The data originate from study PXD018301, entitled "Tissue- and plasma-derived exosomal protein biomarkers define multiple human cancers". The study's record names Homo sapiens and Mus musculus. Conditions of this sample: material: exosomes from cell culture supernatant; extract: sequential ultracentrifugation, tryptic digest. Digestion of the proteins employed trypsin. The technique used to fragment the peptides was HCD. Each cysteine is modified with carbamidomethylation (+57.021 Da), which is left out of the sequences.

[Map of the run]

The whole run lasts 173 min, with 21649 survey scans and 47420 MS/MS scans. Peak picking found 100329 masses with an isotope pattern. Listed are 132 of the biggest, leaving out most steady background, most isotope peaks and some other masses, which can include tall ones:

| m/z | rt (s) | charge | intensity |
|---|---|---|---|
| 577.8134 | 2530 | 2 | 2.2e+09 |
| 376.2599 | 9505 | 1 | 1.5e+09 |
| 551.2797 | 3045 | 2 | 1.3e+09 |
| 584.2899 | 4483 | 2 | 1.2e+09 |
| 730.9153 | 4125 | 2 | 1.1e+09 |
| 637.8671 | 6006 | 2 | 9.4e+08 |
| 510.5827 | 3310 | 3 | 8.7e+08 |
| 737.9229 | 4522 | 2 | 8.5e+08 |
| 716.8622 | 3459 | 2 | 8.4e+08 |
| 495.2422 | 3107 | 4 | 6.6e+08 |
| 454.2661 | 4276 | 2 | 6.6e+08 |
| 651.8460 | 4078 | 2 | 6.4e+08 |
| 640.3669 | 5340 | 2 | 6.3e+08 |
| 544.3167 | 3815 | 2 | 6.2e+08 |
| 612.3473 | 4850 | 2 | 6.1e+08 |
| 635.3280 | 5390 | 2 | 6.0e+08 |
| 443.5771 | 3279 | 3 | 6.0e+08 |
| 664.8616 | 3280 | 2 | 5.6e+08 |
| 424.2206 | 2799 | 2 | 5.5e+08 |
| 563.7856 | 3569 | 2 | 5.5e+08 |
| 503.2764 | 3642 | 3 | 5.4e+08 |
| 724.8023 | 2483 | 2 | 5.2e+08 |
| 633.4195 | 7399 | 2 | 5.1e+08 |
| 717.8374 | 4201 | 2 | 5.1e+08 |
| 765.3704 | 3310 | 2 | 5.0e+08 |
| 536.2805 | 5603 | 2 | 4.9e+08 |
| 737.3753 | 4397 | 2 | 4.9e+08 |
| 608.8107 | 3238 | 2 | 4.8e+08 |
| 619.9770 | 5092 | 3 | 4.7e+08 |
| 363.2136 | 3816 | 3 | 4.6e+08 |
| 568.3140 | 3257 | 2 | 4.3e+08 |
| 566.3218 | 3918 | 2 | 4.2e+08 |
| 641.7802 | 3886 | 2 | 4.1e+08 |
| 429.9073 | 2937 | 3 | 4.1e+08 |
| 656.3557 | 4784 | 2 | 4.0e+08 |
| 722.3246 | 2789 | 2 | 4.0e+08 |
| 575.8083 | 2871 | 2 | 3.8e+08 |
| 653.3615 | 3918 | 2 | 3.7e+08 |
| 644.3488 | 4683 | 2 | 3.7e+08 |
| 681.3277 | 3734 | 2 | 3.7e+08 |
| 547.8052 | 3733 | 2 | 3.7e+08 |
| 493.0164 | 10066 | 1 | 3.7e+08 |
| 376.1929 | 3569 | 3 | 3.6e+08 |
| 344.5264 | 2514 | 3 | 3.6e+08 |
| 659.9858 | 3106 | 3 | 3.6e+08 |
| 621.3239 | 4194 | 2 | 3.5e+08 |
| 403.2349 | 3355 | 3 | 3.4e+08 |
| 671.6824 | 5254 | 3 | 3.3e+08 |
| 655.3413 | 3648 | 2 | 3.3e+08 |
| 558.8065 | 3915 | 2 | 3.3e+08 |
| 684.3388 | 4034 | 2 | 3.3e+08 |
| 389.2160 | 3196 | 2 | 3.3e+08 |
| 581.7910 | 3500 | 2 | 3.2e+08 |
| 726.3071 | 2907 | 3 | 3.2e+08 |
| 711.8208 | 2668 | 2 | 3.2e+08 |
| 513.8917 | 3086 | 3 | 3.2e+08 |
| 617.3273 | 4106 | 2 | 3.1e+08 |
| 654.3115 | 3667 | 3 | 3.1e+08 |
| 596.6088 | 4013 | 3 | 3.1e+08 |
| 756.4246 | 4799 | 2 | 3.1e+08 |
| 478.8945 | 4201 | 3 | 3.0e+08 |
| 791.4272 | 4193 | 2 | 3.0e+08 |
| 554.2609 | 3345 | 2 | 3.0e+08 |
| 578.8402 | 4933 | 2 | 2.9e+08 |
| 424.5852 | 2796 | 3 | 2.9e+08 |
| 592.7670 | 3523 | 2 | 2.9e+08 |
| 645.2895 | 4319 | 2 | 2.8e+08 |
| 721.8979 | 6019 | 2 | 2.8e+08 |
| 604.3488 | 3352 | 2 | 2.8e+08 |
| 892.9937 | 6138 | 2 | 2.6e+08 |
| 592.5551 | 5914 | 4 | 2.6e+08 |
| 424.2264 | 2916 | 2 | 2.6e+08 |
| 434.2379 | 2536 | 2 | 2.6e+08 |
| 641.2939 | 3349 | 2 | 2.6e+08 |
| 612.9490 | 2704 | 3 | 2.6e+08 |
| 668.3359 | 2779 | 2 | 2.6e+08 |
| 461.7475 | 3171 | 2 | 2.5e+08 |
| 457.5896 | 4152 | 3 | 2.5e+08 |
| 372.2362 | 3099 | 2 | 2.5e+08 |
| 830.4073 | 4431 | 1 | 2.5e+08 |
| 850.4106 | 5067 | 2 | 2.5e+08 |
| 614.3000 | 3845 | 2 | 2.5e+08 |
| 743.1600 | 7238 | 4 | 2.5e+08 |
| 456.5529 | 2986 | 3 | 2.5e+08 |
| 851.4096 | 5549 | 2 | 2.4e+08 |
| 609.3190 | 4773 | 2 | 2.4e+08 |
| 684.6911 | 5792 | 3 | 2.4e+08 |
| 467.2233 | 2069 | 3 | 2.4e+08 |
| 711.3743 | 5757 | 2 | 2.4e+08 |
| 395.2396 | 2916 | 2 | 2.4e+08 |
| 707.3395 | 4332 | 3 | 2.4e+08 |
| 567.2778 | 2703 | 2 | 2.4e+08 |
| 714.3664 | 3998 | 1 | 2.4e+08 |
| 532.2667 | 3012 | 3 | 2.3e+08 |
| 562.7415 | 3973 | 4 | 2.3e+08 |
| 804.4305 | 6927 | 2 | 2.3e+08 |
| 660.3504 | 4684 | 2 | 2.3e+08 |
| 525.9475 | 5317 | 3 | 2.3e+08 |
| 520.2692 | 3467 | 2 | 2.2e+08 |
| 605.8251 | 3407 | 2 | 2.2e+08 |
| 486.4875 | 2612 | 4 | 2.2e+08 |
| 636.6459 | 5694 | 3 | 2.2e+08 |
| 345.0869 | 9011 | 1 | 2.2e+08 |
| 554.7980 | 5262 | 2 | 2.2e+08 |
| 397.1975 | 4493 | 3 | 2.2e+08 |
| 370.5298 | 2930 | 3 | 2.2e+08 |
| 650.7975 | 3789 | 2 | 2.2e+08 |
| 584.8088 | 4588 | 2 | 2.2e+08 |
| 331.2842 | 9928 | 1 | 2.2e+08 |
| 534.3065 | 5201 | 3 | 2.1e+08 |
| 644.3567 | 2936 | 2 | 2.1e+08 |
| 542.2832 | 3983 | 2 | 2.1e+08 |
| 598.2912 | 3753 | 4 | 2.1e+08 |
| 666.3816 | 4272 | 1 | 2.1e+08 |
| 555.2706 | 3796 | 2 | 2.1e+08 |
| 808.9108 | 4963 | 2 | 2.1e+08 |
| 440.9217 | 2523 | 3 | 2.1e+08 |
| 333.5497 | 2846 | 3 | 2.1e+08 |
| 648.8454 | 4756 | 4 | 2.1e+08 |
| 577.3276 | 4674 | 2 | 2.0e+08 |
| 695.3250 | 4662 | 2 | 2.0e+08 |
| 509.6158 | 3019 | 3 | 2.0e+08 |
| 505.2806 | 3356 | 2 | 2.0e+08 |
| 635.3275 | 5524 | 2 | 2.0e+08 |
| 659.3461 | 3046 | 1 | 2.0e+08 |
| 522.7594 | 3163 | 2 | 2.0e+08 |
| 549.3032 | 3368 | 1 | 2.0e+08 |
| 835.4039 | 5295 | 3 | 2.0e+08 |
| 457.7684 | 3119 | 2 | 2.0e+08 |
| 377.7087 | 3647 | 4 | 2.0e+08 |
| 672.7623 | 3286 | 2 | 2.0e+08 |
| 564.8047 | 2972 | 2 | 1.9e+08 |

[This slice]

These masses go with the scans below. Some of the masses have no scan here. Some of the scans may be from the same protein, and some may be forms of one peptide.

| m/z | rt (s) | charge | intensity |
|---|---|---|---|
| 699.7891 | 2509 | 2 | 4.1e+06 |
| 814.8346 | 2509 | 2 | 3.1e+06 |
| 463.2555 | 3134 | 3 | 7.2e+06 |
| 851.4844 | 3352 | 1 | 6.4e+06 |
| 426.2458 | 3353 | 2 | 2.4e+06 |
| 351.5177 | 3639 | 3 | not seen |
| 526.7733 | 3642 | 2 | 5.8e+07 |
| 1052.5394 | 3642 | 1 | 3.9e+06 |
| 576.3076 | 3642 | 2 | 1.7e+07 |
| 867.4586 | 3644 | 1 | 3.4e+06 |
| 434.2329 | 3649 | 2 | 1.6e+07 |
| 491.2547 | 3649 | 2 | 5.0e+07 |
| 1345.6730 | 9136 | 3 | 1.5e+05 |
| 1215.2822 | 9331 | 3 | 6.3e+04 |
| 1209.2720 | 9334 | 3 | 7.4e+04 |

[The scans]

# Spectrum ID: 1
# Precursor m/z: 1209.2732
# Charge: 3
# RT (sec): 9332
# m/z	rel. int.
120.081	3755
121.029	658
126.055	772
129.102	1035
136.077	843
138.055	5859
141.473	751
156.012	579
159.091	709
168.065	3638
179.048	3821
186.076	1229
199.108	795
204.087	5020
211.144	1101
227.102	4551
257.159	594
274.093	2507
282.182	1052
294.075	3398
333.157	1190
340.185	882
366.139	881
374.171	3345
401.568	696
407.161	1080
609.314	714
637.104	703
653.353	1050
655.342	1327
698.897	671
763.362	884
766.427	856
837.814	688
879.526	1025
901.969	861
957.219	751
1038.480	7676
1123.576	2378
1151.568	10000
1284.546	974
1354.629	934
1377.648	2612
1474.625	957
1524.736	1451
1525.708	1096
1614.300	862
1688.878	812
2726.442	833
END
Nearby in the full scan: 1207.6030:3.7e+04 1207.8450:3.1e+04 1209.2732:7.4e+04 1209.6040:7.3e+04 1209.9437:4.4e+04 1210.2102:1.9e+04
Peak assignments: 179.048: y1; 294.075: y2; 407.161: y3; 1038.480: b9; 1151.568: b10; 1377.648: b12; 1524.736: b13; 120.081: b2-NH3++; 1123.576: a10; 282.182: int PIA; 333.157: int ANF; 340.185: int EIP; 374.171: int PEF; 653.353: int PEIALE; 655.342: int PEFPIA; 136.077: imm Y
Best match: VRYTNSSTEIPEFPIAPEIALELLMAANFLDC as its M+1 isotope
Estimated confidence: 60%

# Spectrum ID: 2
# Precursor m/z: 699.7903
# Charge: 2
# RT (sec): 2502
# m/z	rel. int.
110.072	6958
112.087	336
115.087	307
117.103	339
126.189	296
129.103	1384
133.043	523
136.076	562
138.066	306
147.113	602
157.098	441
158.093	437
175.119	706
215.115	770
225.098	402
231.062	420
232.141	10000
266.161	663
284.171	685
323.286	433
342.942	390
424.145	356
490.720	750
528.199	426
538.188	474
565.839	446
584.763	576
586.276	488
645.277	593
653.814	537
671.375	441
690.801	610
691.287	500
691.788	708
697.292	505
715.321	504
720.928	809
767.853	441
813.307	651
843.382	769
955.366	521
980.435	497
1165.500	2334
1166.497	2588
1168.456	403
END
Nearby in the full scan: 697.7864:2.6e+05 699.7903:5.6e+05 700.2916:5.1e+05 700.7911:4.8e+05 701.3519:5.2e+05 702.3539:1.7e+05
Peak assignments: 147.113: y1; 284.171: y2; 586.276: y5; 715.321: y6; 843.382: y7; 980.435: y8; 490.720: y8++; 584.763: y10++; 231.062: b2; 813.307: b7; 955.366: b9; 129.103: y1-H2O; 266.161: y2-H2O; 538.188: b5-H2O; 691.287: precursor-NH3++; 110.072: imm H; 133.043: imm C(cam); 691.788: precursor-NH3++ iso1
Best match: DDTSHQEAACHK
Estimated confidence: 99%

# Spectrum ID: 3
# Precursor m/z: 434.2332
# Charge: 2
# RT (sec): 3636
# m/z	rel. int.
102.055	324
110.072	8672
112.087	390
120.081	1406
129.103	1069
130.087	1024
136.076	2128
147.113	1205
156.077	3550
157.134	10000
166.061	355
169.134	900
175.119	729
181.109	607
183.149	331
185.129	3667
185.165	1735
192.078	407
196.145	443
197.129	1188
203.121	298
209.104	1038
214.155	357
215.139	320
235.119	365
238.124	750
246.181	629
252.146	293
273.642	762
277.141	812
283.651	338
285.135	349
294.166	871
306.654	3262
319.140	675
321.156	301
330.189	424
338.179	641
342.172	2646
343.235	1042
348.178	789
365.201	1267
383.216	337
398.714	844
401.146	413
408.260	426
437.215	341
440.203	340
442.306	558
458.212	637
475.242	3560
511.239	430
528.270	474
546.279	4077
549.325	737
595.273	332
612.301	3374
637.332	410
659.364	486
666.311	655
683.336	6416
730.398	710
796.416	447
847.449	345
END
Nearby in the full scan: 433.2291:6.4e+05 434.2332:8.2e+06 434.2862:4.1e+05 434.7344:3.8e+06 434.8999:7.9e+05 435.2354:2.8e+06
Peak assignments: 156.077: y1; 319.140: y2; 475.242: y3; 612.301: y4; 306.654: y4++; 683.336: y5; 342.172: y5++; 796.416: y6; 398.714: y6++; 185.129: b2; 549.325: b5; 458.212: y3-NH3; 595.273: y4-NH3; 666.311: y5-NH3; 157.134: a2; 181.109: int AH-CO; 209.104: int AH; 294.166: int HR; 528.270: int AHRY; 110.072: imm H; 112.087: imm R-NH3; 136.076: imm Y
Best match: ALAHRYH
Estimated confidence: 99%

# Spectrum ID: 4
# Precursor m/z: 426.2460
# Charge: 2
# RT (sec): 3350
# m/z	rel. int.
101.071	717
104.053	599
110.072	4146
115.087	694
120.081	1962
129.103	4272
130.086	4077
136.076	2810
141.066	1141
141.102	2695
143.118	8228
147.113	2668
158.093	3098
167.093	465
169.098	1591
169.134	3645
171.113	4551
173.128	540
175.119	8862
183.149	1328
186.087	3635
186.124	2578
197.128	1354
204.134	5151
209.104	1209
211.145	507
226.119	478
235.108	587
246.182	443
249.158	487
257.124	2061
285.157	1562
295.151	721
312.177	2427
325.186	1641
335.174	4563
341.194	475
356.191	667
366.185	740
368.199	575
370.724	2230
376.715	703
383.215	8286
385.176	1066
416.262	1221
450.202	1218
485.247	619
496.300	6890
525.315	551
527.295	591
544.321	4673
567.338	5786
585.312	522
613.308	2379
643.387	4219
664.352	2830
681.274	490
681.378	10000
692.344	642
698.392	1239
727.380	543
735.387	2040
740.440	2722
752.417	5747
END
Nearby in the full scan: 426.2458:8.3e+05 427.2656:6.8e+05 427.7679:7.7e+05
Peak assignments: 175.119: y1; 312.177: y2; 383.215: y3; 496.300: y4; 567.338: y5; 681.378: y6; 341.194: y6++; 752.417: y7; 376.715: y7++; 171.113: b2; 285.157: b3; 356.191: b4; 158.093: y1-NH3; 295.151: y2-NH3; 366.185: y3-NH3; 664.352: y6-NH3; 735.387: y7-NH3; 368.199: y7-NH3++; 143.118: a2; 186.087: int AN; 209.104: int AH; 257.124: int ANA; 110.072: imm H
Best match: VANALAHR
Estimated confidence: 99%

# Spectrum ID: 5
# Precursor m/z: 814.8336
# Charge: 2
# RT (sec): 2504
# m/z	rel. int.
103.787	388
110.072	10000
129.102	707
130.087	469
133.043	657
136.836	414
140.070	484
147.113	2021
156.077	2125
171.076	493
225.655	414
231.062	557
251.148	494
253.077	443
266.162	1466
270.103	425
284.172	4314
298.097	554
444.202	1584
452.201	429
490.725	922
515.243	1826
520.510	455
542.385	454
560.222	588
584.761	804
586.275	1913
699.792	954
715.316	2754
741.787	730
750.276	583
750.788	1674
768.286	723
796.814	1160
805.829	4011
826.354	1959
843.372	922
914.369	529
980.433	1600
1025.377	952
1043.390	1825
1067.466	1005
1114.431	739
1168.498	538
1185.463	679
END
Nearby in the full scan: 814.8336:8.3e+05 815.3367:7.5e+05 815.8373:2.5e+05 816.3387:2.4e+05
Against scan 2, the neutral mass is about 230.09 Da heavier. The two peak together, so the shorter may have broken off the longer in the ion source. The peaks in common include that scan's y1, y2, y5, y6, y7, y8, y8++ and y10++. Shifted by that mass: scan 2's b7 to 1043.390 (b9 here), b9 to 1185.463 (b11 here).
Peak assignments: 147.113: y1; 284.172: y2; 444.202: y3; 515.243: y4; 586.275: y5; 715.316: y6; 843.372: y7; 980.433: y8; 490.725: y8++; 1067.466: y9; 1168.498: y10; 584.761: y10++; 699.792: y12++; 1043.390: b9; 1114.431: b10; 1185.463: b11; 741.787: b13++; 129.102: y1-H2O; 130.087: y1-NH3; 266.162: y2-H2O; 826.354: y7-NH3; 768.286: b7-H2O; 1025.377: b9-H2O; 805.829: precursor-H2O++; 231.062: int DD; 270.103: int CH-CO; 298.097: int CH; 110.072: imm H; 133.043: imm C(cam)
Best match: ETDDTSHQEAACHK
Estimated confidence: 99%

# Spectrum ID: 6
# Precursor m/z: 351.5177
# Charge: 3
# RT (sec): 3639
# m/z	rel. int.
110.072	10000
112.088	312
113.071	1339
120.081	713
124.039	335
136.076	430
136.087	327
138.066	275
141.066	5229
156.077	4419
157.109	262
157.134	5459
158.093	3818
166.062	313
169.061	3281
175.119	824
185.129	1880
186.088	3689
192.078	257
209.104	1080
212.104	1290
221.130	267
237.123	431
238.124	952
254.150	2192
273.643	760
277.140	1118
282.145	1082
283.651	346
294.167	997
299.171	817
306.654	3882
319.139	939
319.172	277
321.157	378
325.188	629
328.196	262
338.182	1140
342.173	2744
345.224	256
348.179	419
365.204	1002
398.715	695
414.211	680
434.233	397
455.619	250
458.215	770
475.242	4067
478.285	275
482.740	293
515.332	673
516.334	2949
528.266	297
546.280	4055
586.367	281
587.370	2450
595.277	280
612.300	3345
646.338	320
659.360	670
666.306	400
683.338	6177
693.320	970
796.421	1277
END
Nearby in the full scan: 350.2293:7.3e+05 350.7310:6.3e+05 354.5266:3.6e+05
Compared with scan 3, this peptide measures about 185.08 Da heavier. Recurring here: scan 3's y2, y3, y4, y4++, y5, y5++, y6 and y6++.
Peak assignments: 156.077: y1; 319.139: y2; 475.242: y3; 238.124: y3++; 612.300: y4; 306.654: y4++; 683.338: y5; 342.173: y5++; 796.421: y6; 398.715: y6++; 434.233: y7++; 186.088: b2; 138.066: y1-H2O; 458.215: y3-NH3; 595.277: y4-NH3; 666.306: y5-NH3; 482.740: y8-NH3++; 169.061: b2-NH3; 158.093: a2; 157.134: int AL-CO; 185.129: int AL; 209.104: int AH; 294.167: int HR; 299.171: int NAL; 365.204: int AHR; 528.266: int AHRY; 110.072: imm H; 112.088: imm R-NH3; 136.076: imm Y
Best match: ANALAHRYH
Estimated confidence: 99%

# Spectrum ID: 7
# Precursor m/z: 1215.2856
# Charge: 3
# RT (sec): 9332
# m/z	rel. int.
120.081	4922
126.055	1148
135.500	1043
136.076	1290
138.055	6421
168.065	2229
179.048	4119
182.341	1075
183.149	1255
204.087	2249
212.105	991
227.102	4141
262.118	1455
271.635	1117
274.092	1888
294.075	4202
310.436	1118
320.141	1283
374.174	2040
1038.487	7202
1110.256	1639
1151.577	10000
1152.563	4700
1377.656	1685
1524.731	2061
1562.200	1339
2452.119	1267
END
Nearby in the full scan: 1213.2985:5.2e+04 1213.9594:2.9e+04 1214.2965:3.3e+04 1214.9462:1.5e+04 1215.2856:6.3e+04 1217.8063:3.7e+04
Peak assignments: 179.048: y1; 294.075: y2; 1038.487: b9; 1151.577: b10; 1377.656: b12; 1524.731: b13; 120.081: b2-NH3++; 227.102: int PE; 262.118: int NF; 374.174: int PEF; 136.076: imm Y
Best match: VRYTNSSTEIPEFPIAPEIALELLM(+15.99)AANFLDC as its M+3 isotope
Estimated confidence: 50%
Other possibilities: VRYTNSSTEIPEFPIAPEIALELLM(+15.99)AAN(+0.98)FLDC as its M+2 isotope, probability 5%
The 1 Da shift has two readings: isotope or deamidation.

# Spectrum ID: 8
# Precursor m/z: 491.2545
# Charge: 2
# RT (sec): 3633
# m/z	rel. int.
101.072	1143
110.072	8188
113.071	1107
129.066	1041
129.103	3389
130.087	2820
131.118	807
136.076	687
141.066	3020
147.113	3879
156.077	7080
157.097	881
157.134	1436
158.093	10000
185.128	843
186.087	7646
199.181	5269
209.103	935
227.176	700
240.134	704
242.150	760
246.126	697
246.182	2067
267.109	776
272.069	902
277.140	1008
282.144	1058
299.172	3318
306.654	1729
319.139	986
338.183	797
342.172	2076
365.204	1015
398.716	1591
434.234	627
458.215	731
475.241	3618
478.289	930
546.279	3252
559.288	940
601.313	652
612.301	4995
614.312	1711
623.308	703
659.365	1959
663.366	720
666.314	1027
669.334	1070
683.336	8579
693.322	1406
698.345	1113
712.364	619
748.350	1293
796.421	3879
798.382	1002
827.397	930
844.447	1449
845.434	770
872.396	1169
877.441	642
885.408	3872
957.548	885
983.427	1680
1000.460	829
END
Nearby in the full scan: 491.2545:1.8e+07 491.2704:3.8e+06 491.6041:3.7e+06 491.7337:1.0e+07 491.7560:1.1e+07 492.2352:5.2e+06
Compared with scan 6, the neutral mass is about 71.04 Da lighter. Shared peaks include scan 6's y3, y4, y4++, y5, y5++, y6, y6++ and y7++.
Peak assignments: 156.077: y1; 319.139: y2; 475.241: y3; 612.301: y4; 306.654: y4++; 683.336: y5; 342.172: y5++; 796.421: y6; 398.716: y6++; 434.234: y7++; 186.087: b2; 299.172: b3; 663.366: b6; 458.215: y3-NH3; 666.314: y5-NH3; 282.144: b3-NH3; 158.093: a2; 157.134: int AL-CO; 185.128: int AL; 209.103: int AH; 365.204: int AHR; 478.289: int LAHR; 110.072: imm H; 136.076: imm Y
Best match: NALAHRYH
Estimated confidence: 99%

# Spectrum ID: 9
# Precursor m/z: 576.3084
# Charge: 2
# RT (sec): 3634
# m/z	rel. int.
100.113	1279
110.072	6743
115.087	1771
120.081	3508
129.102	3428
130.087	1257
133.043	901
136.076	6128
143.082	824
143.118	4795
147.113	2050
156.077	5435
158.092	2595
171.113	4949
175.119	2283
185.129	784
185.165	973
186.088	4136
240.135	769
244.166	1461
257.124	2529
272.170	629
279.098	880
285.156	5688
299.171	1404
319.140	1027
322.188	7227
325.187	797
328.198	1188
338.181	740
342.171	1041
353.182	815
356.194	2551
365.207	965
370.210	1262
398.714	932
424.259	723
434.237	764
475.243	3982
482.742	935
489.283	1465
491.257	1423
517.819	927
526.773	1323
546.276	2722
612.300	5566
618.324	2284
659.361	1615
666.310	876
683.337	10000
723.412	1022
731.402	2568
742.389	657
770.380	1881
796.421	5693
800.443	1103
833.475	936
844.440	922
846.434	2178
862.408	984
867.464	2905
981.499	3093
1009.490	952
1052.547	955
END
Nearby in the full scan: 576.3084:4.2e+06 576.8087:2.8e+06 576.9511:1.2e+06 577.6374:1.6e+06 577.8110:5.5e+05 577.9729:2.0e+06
Relative to scan 6, this peptide measures about 99.07 Da heavier. Recurring here: scan 6's y2, y3, y4, y5, y5++, y6, y6++ and y7++. Shifted by that mass: scan 6's b2 to 285.156 (b3 here).
Peak assignments: 156.077: y1; 319.140: y2; 475.243: y3; 612.300: y4; 683.337: y5; 342.171: y5++; 796.421: y6; 398.714: y6++; 867.464: y7; 434.237: y7++; 981.499: y8; 491.257: y8++; 1052.547: y9; 526.773: y9++; 171.113: b2; 285.156: b3; 356.194: b4; 833.475: b8; 666.310: y5-NH3; 482.742: y8-NH3++; 338.181: b4-H2O; 659.361: b7-H2O; 143.118: a2; 328.198: a4; 158.092: int AN-CO; 185.129: int AL; 186.088: int AN; 257.124: int ANA; 299.171: int NAL; 322.188: int LAH; 365.207: int AHR; 370.210: int ANAL; 110.072: imm H; 136.076: imm Y
Best match: VANALAHRYH
Estimated confidence: 99%

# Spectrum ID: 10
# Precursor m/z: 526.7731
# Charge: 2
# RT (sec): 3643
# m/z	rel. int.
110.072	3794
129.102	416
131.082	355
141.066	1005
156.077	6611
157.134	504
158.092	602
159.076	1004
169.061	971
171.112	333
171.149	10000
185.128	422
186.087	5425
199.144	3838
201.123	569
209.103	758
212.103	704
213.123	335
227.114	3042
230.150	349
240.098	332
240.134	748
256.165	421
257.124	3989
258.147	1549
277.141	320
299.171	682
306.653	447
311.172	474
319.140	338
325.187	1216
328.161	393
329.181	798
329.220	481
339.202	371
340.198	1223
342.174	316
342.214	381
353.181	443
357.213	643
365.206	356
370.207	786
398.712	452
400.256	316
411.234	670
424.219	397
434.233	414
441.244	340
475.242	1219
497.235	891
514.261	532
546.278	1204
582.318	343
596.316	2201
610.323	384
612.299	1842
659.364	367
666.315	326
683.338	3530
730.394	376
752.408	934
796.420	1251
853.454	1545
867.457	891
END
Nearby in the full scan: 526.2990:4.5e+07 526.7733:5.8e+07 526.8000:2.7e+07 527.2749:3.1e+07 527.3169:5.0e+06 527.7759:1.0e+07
Same neutral mass as scan 6, at another charge and at about the same time. The peaks in common include that scan's y3, y4, y4++, y5, y5++, y6, y6++ and y7++.
Peak assignments: 156.077: y1; 319.140: y2; 475.242: y3; 612.299: y4; 306.653: y4++; 683.338: y5; 342.174: y5++; 796.420: y6; 398.712: y6++; 867.457: y7; 434.233: y7++; 186.087: b2; 257.124: b3; 370.207: b4; 441.244: b5; 666.315: y5-NH3; 169.061: b2-NH3; 240.098: b3-NH3; 353.181: b4-NH3; 424.219: b5-NH3; 158.092: a2; 342.214: a4; 157.134: int AL-CO; 185.128: int AL; 209.103: int AH; 256.165: int ALA; 299.171: int NAL; 365.206: int AHR; 110.072: imm H
Best match: ANALAHRYH
Estimated confidence: 99%

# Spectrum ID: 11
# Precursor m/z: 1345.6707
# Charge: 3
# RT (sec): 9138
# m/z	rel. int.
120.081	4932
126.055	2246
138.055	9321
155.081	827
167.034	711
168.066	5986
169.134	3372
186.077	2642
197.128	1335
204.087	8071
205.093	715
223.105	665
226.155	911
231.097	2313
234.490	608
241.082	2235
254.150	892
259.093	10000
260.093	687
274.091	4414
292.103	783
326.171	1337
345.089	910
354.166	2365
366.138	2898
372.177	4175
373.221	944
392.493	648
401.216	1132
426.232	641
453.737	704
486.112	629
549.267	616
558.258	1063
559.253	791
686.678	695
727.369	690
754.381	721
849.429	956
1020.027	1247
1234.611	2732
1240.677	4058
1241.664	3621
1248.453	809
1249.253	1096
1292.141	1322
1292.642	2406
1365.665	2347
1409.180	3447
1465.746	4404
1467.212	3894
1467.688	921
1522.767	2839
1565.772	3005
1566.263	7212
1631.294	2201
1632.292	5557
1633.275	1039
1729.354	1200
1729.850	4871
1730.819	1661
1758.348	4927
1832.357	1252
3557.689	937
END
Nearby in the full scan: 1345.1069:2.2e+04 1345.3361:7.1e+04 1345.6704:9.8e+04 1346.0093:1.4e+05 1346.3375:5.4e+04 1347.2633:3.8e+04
Peak assignments: 1240.677: y12; 1234.611: y23++; 1292.141: y24++; 1365.665: y25++; 1409.180: y26++; 1465.746: y27++; 1631.294: y30++; 1729.354: y32++; 259.093: b2; 372.177: b3; 1565.772: b14; 1522.767: y15-H2O; 241.082: b2-H2O; 354.166: b3-H2O; 558.258: b5-H2O; 754.381: b7-H2O; 231.097: a2; 254.150: int GPV; 401.216: int FGPV; 120.081: imm F; 1292.642: y24++ iso1; 1729.850: y32++ iso1
Best match: EEIFGPVMSILSFDTEAEVLERANDTTFGLAAGVFTR as its M+2 isotope
Estimated confidence: 90%

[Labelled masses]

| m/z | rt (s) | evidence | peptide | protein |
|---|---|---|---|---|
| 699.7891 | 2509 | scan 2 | DDTSHQEAACHK | SERPINA1 of Bos taurus, a contaminant |
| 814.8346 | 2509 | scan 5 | ETDDTSHQEAACHK | SERPINA1 of Bos taurus, a contaminant |
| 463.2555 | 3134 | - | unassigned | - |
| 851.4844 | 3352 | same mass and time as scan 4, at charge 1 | VANALAHR | Hemoglobin fetal subunit beta (P02081) of Bos taurus (or a close relative), a contaminant |
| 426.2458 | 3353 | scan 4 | VANALAHR | Hemoglobin fetal subunit beta (P02081) of Bos taurus (or a close relative), a contaminant |
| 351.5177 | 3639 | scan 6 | ANALAHRYH | Hemoglobin fetal subunit beta (P02081) of Bos taurus (or a close relative), a contaminant |
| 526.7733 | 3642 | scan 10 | ANALAHRYH | Hemoglobin fetal subunit beta (P02081) of Bos taurus (or a close relative), a contaminant |
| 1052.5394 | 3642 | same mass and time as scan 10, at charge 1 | ANALAHRYH | Hemoglobin fetal subunit beta (P02081) of Bos taurus (or a close relative), a contaminant |
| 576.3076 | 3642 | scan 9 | VANALAHRYH | Hemoglobin fetal subunit beta (P02081) of Bos taurus (or a close relative), a contaminant |
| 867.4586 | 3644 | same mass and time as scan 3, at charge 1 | ALAHRYH | Hemoglobin fetal subunit beta (P02081) of Bos taurus (or a close relative), a contaminant |
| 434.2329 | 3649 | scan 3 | ALAHRYH | Hemoglobin fetal subunit beta (P02081) of Bos taurus (or a close relative), a contaminant |
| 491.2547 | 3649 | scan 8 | NALAHRYH | Hemoglobin fetal subunit beta (P02081) of Bos taurus (or a close relative), a contaminant |
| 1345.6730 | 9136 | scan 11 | EEIFGPVMSILSFDTEAEVLERANDTTFGLAAGVFTR as its M+2 isotope | ALDH9A1 |
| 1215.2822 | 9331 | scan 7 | VRYTNSSTEIPEFPIAPEIALELLM(+15.99)AANFLDC as its M+3 isotope (uncertain) | ELOC, if the peptide is right |
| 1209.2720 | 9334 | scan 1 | VRYTNSSTEIPEFPIAPEIALELLMAANFLDC as its M+1 isotope (uncertain) | ELOC, if the peptide is right |

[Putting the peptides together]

- Scans 2 and 5: 2 peptides of Alpha-1-antiproteinase (SERPINA1, P34955, Bos taurus), a common contaminant. These scans cover residues 34-47 of its 416 residues.
- Scans 3, 4, 6, 8, 9 and 10: 5 peptides of Hemoglobin fetal subunit beta (P02081, Bos taurus), a common contaminant. These scans cover residues 136-145 of its 145 residues.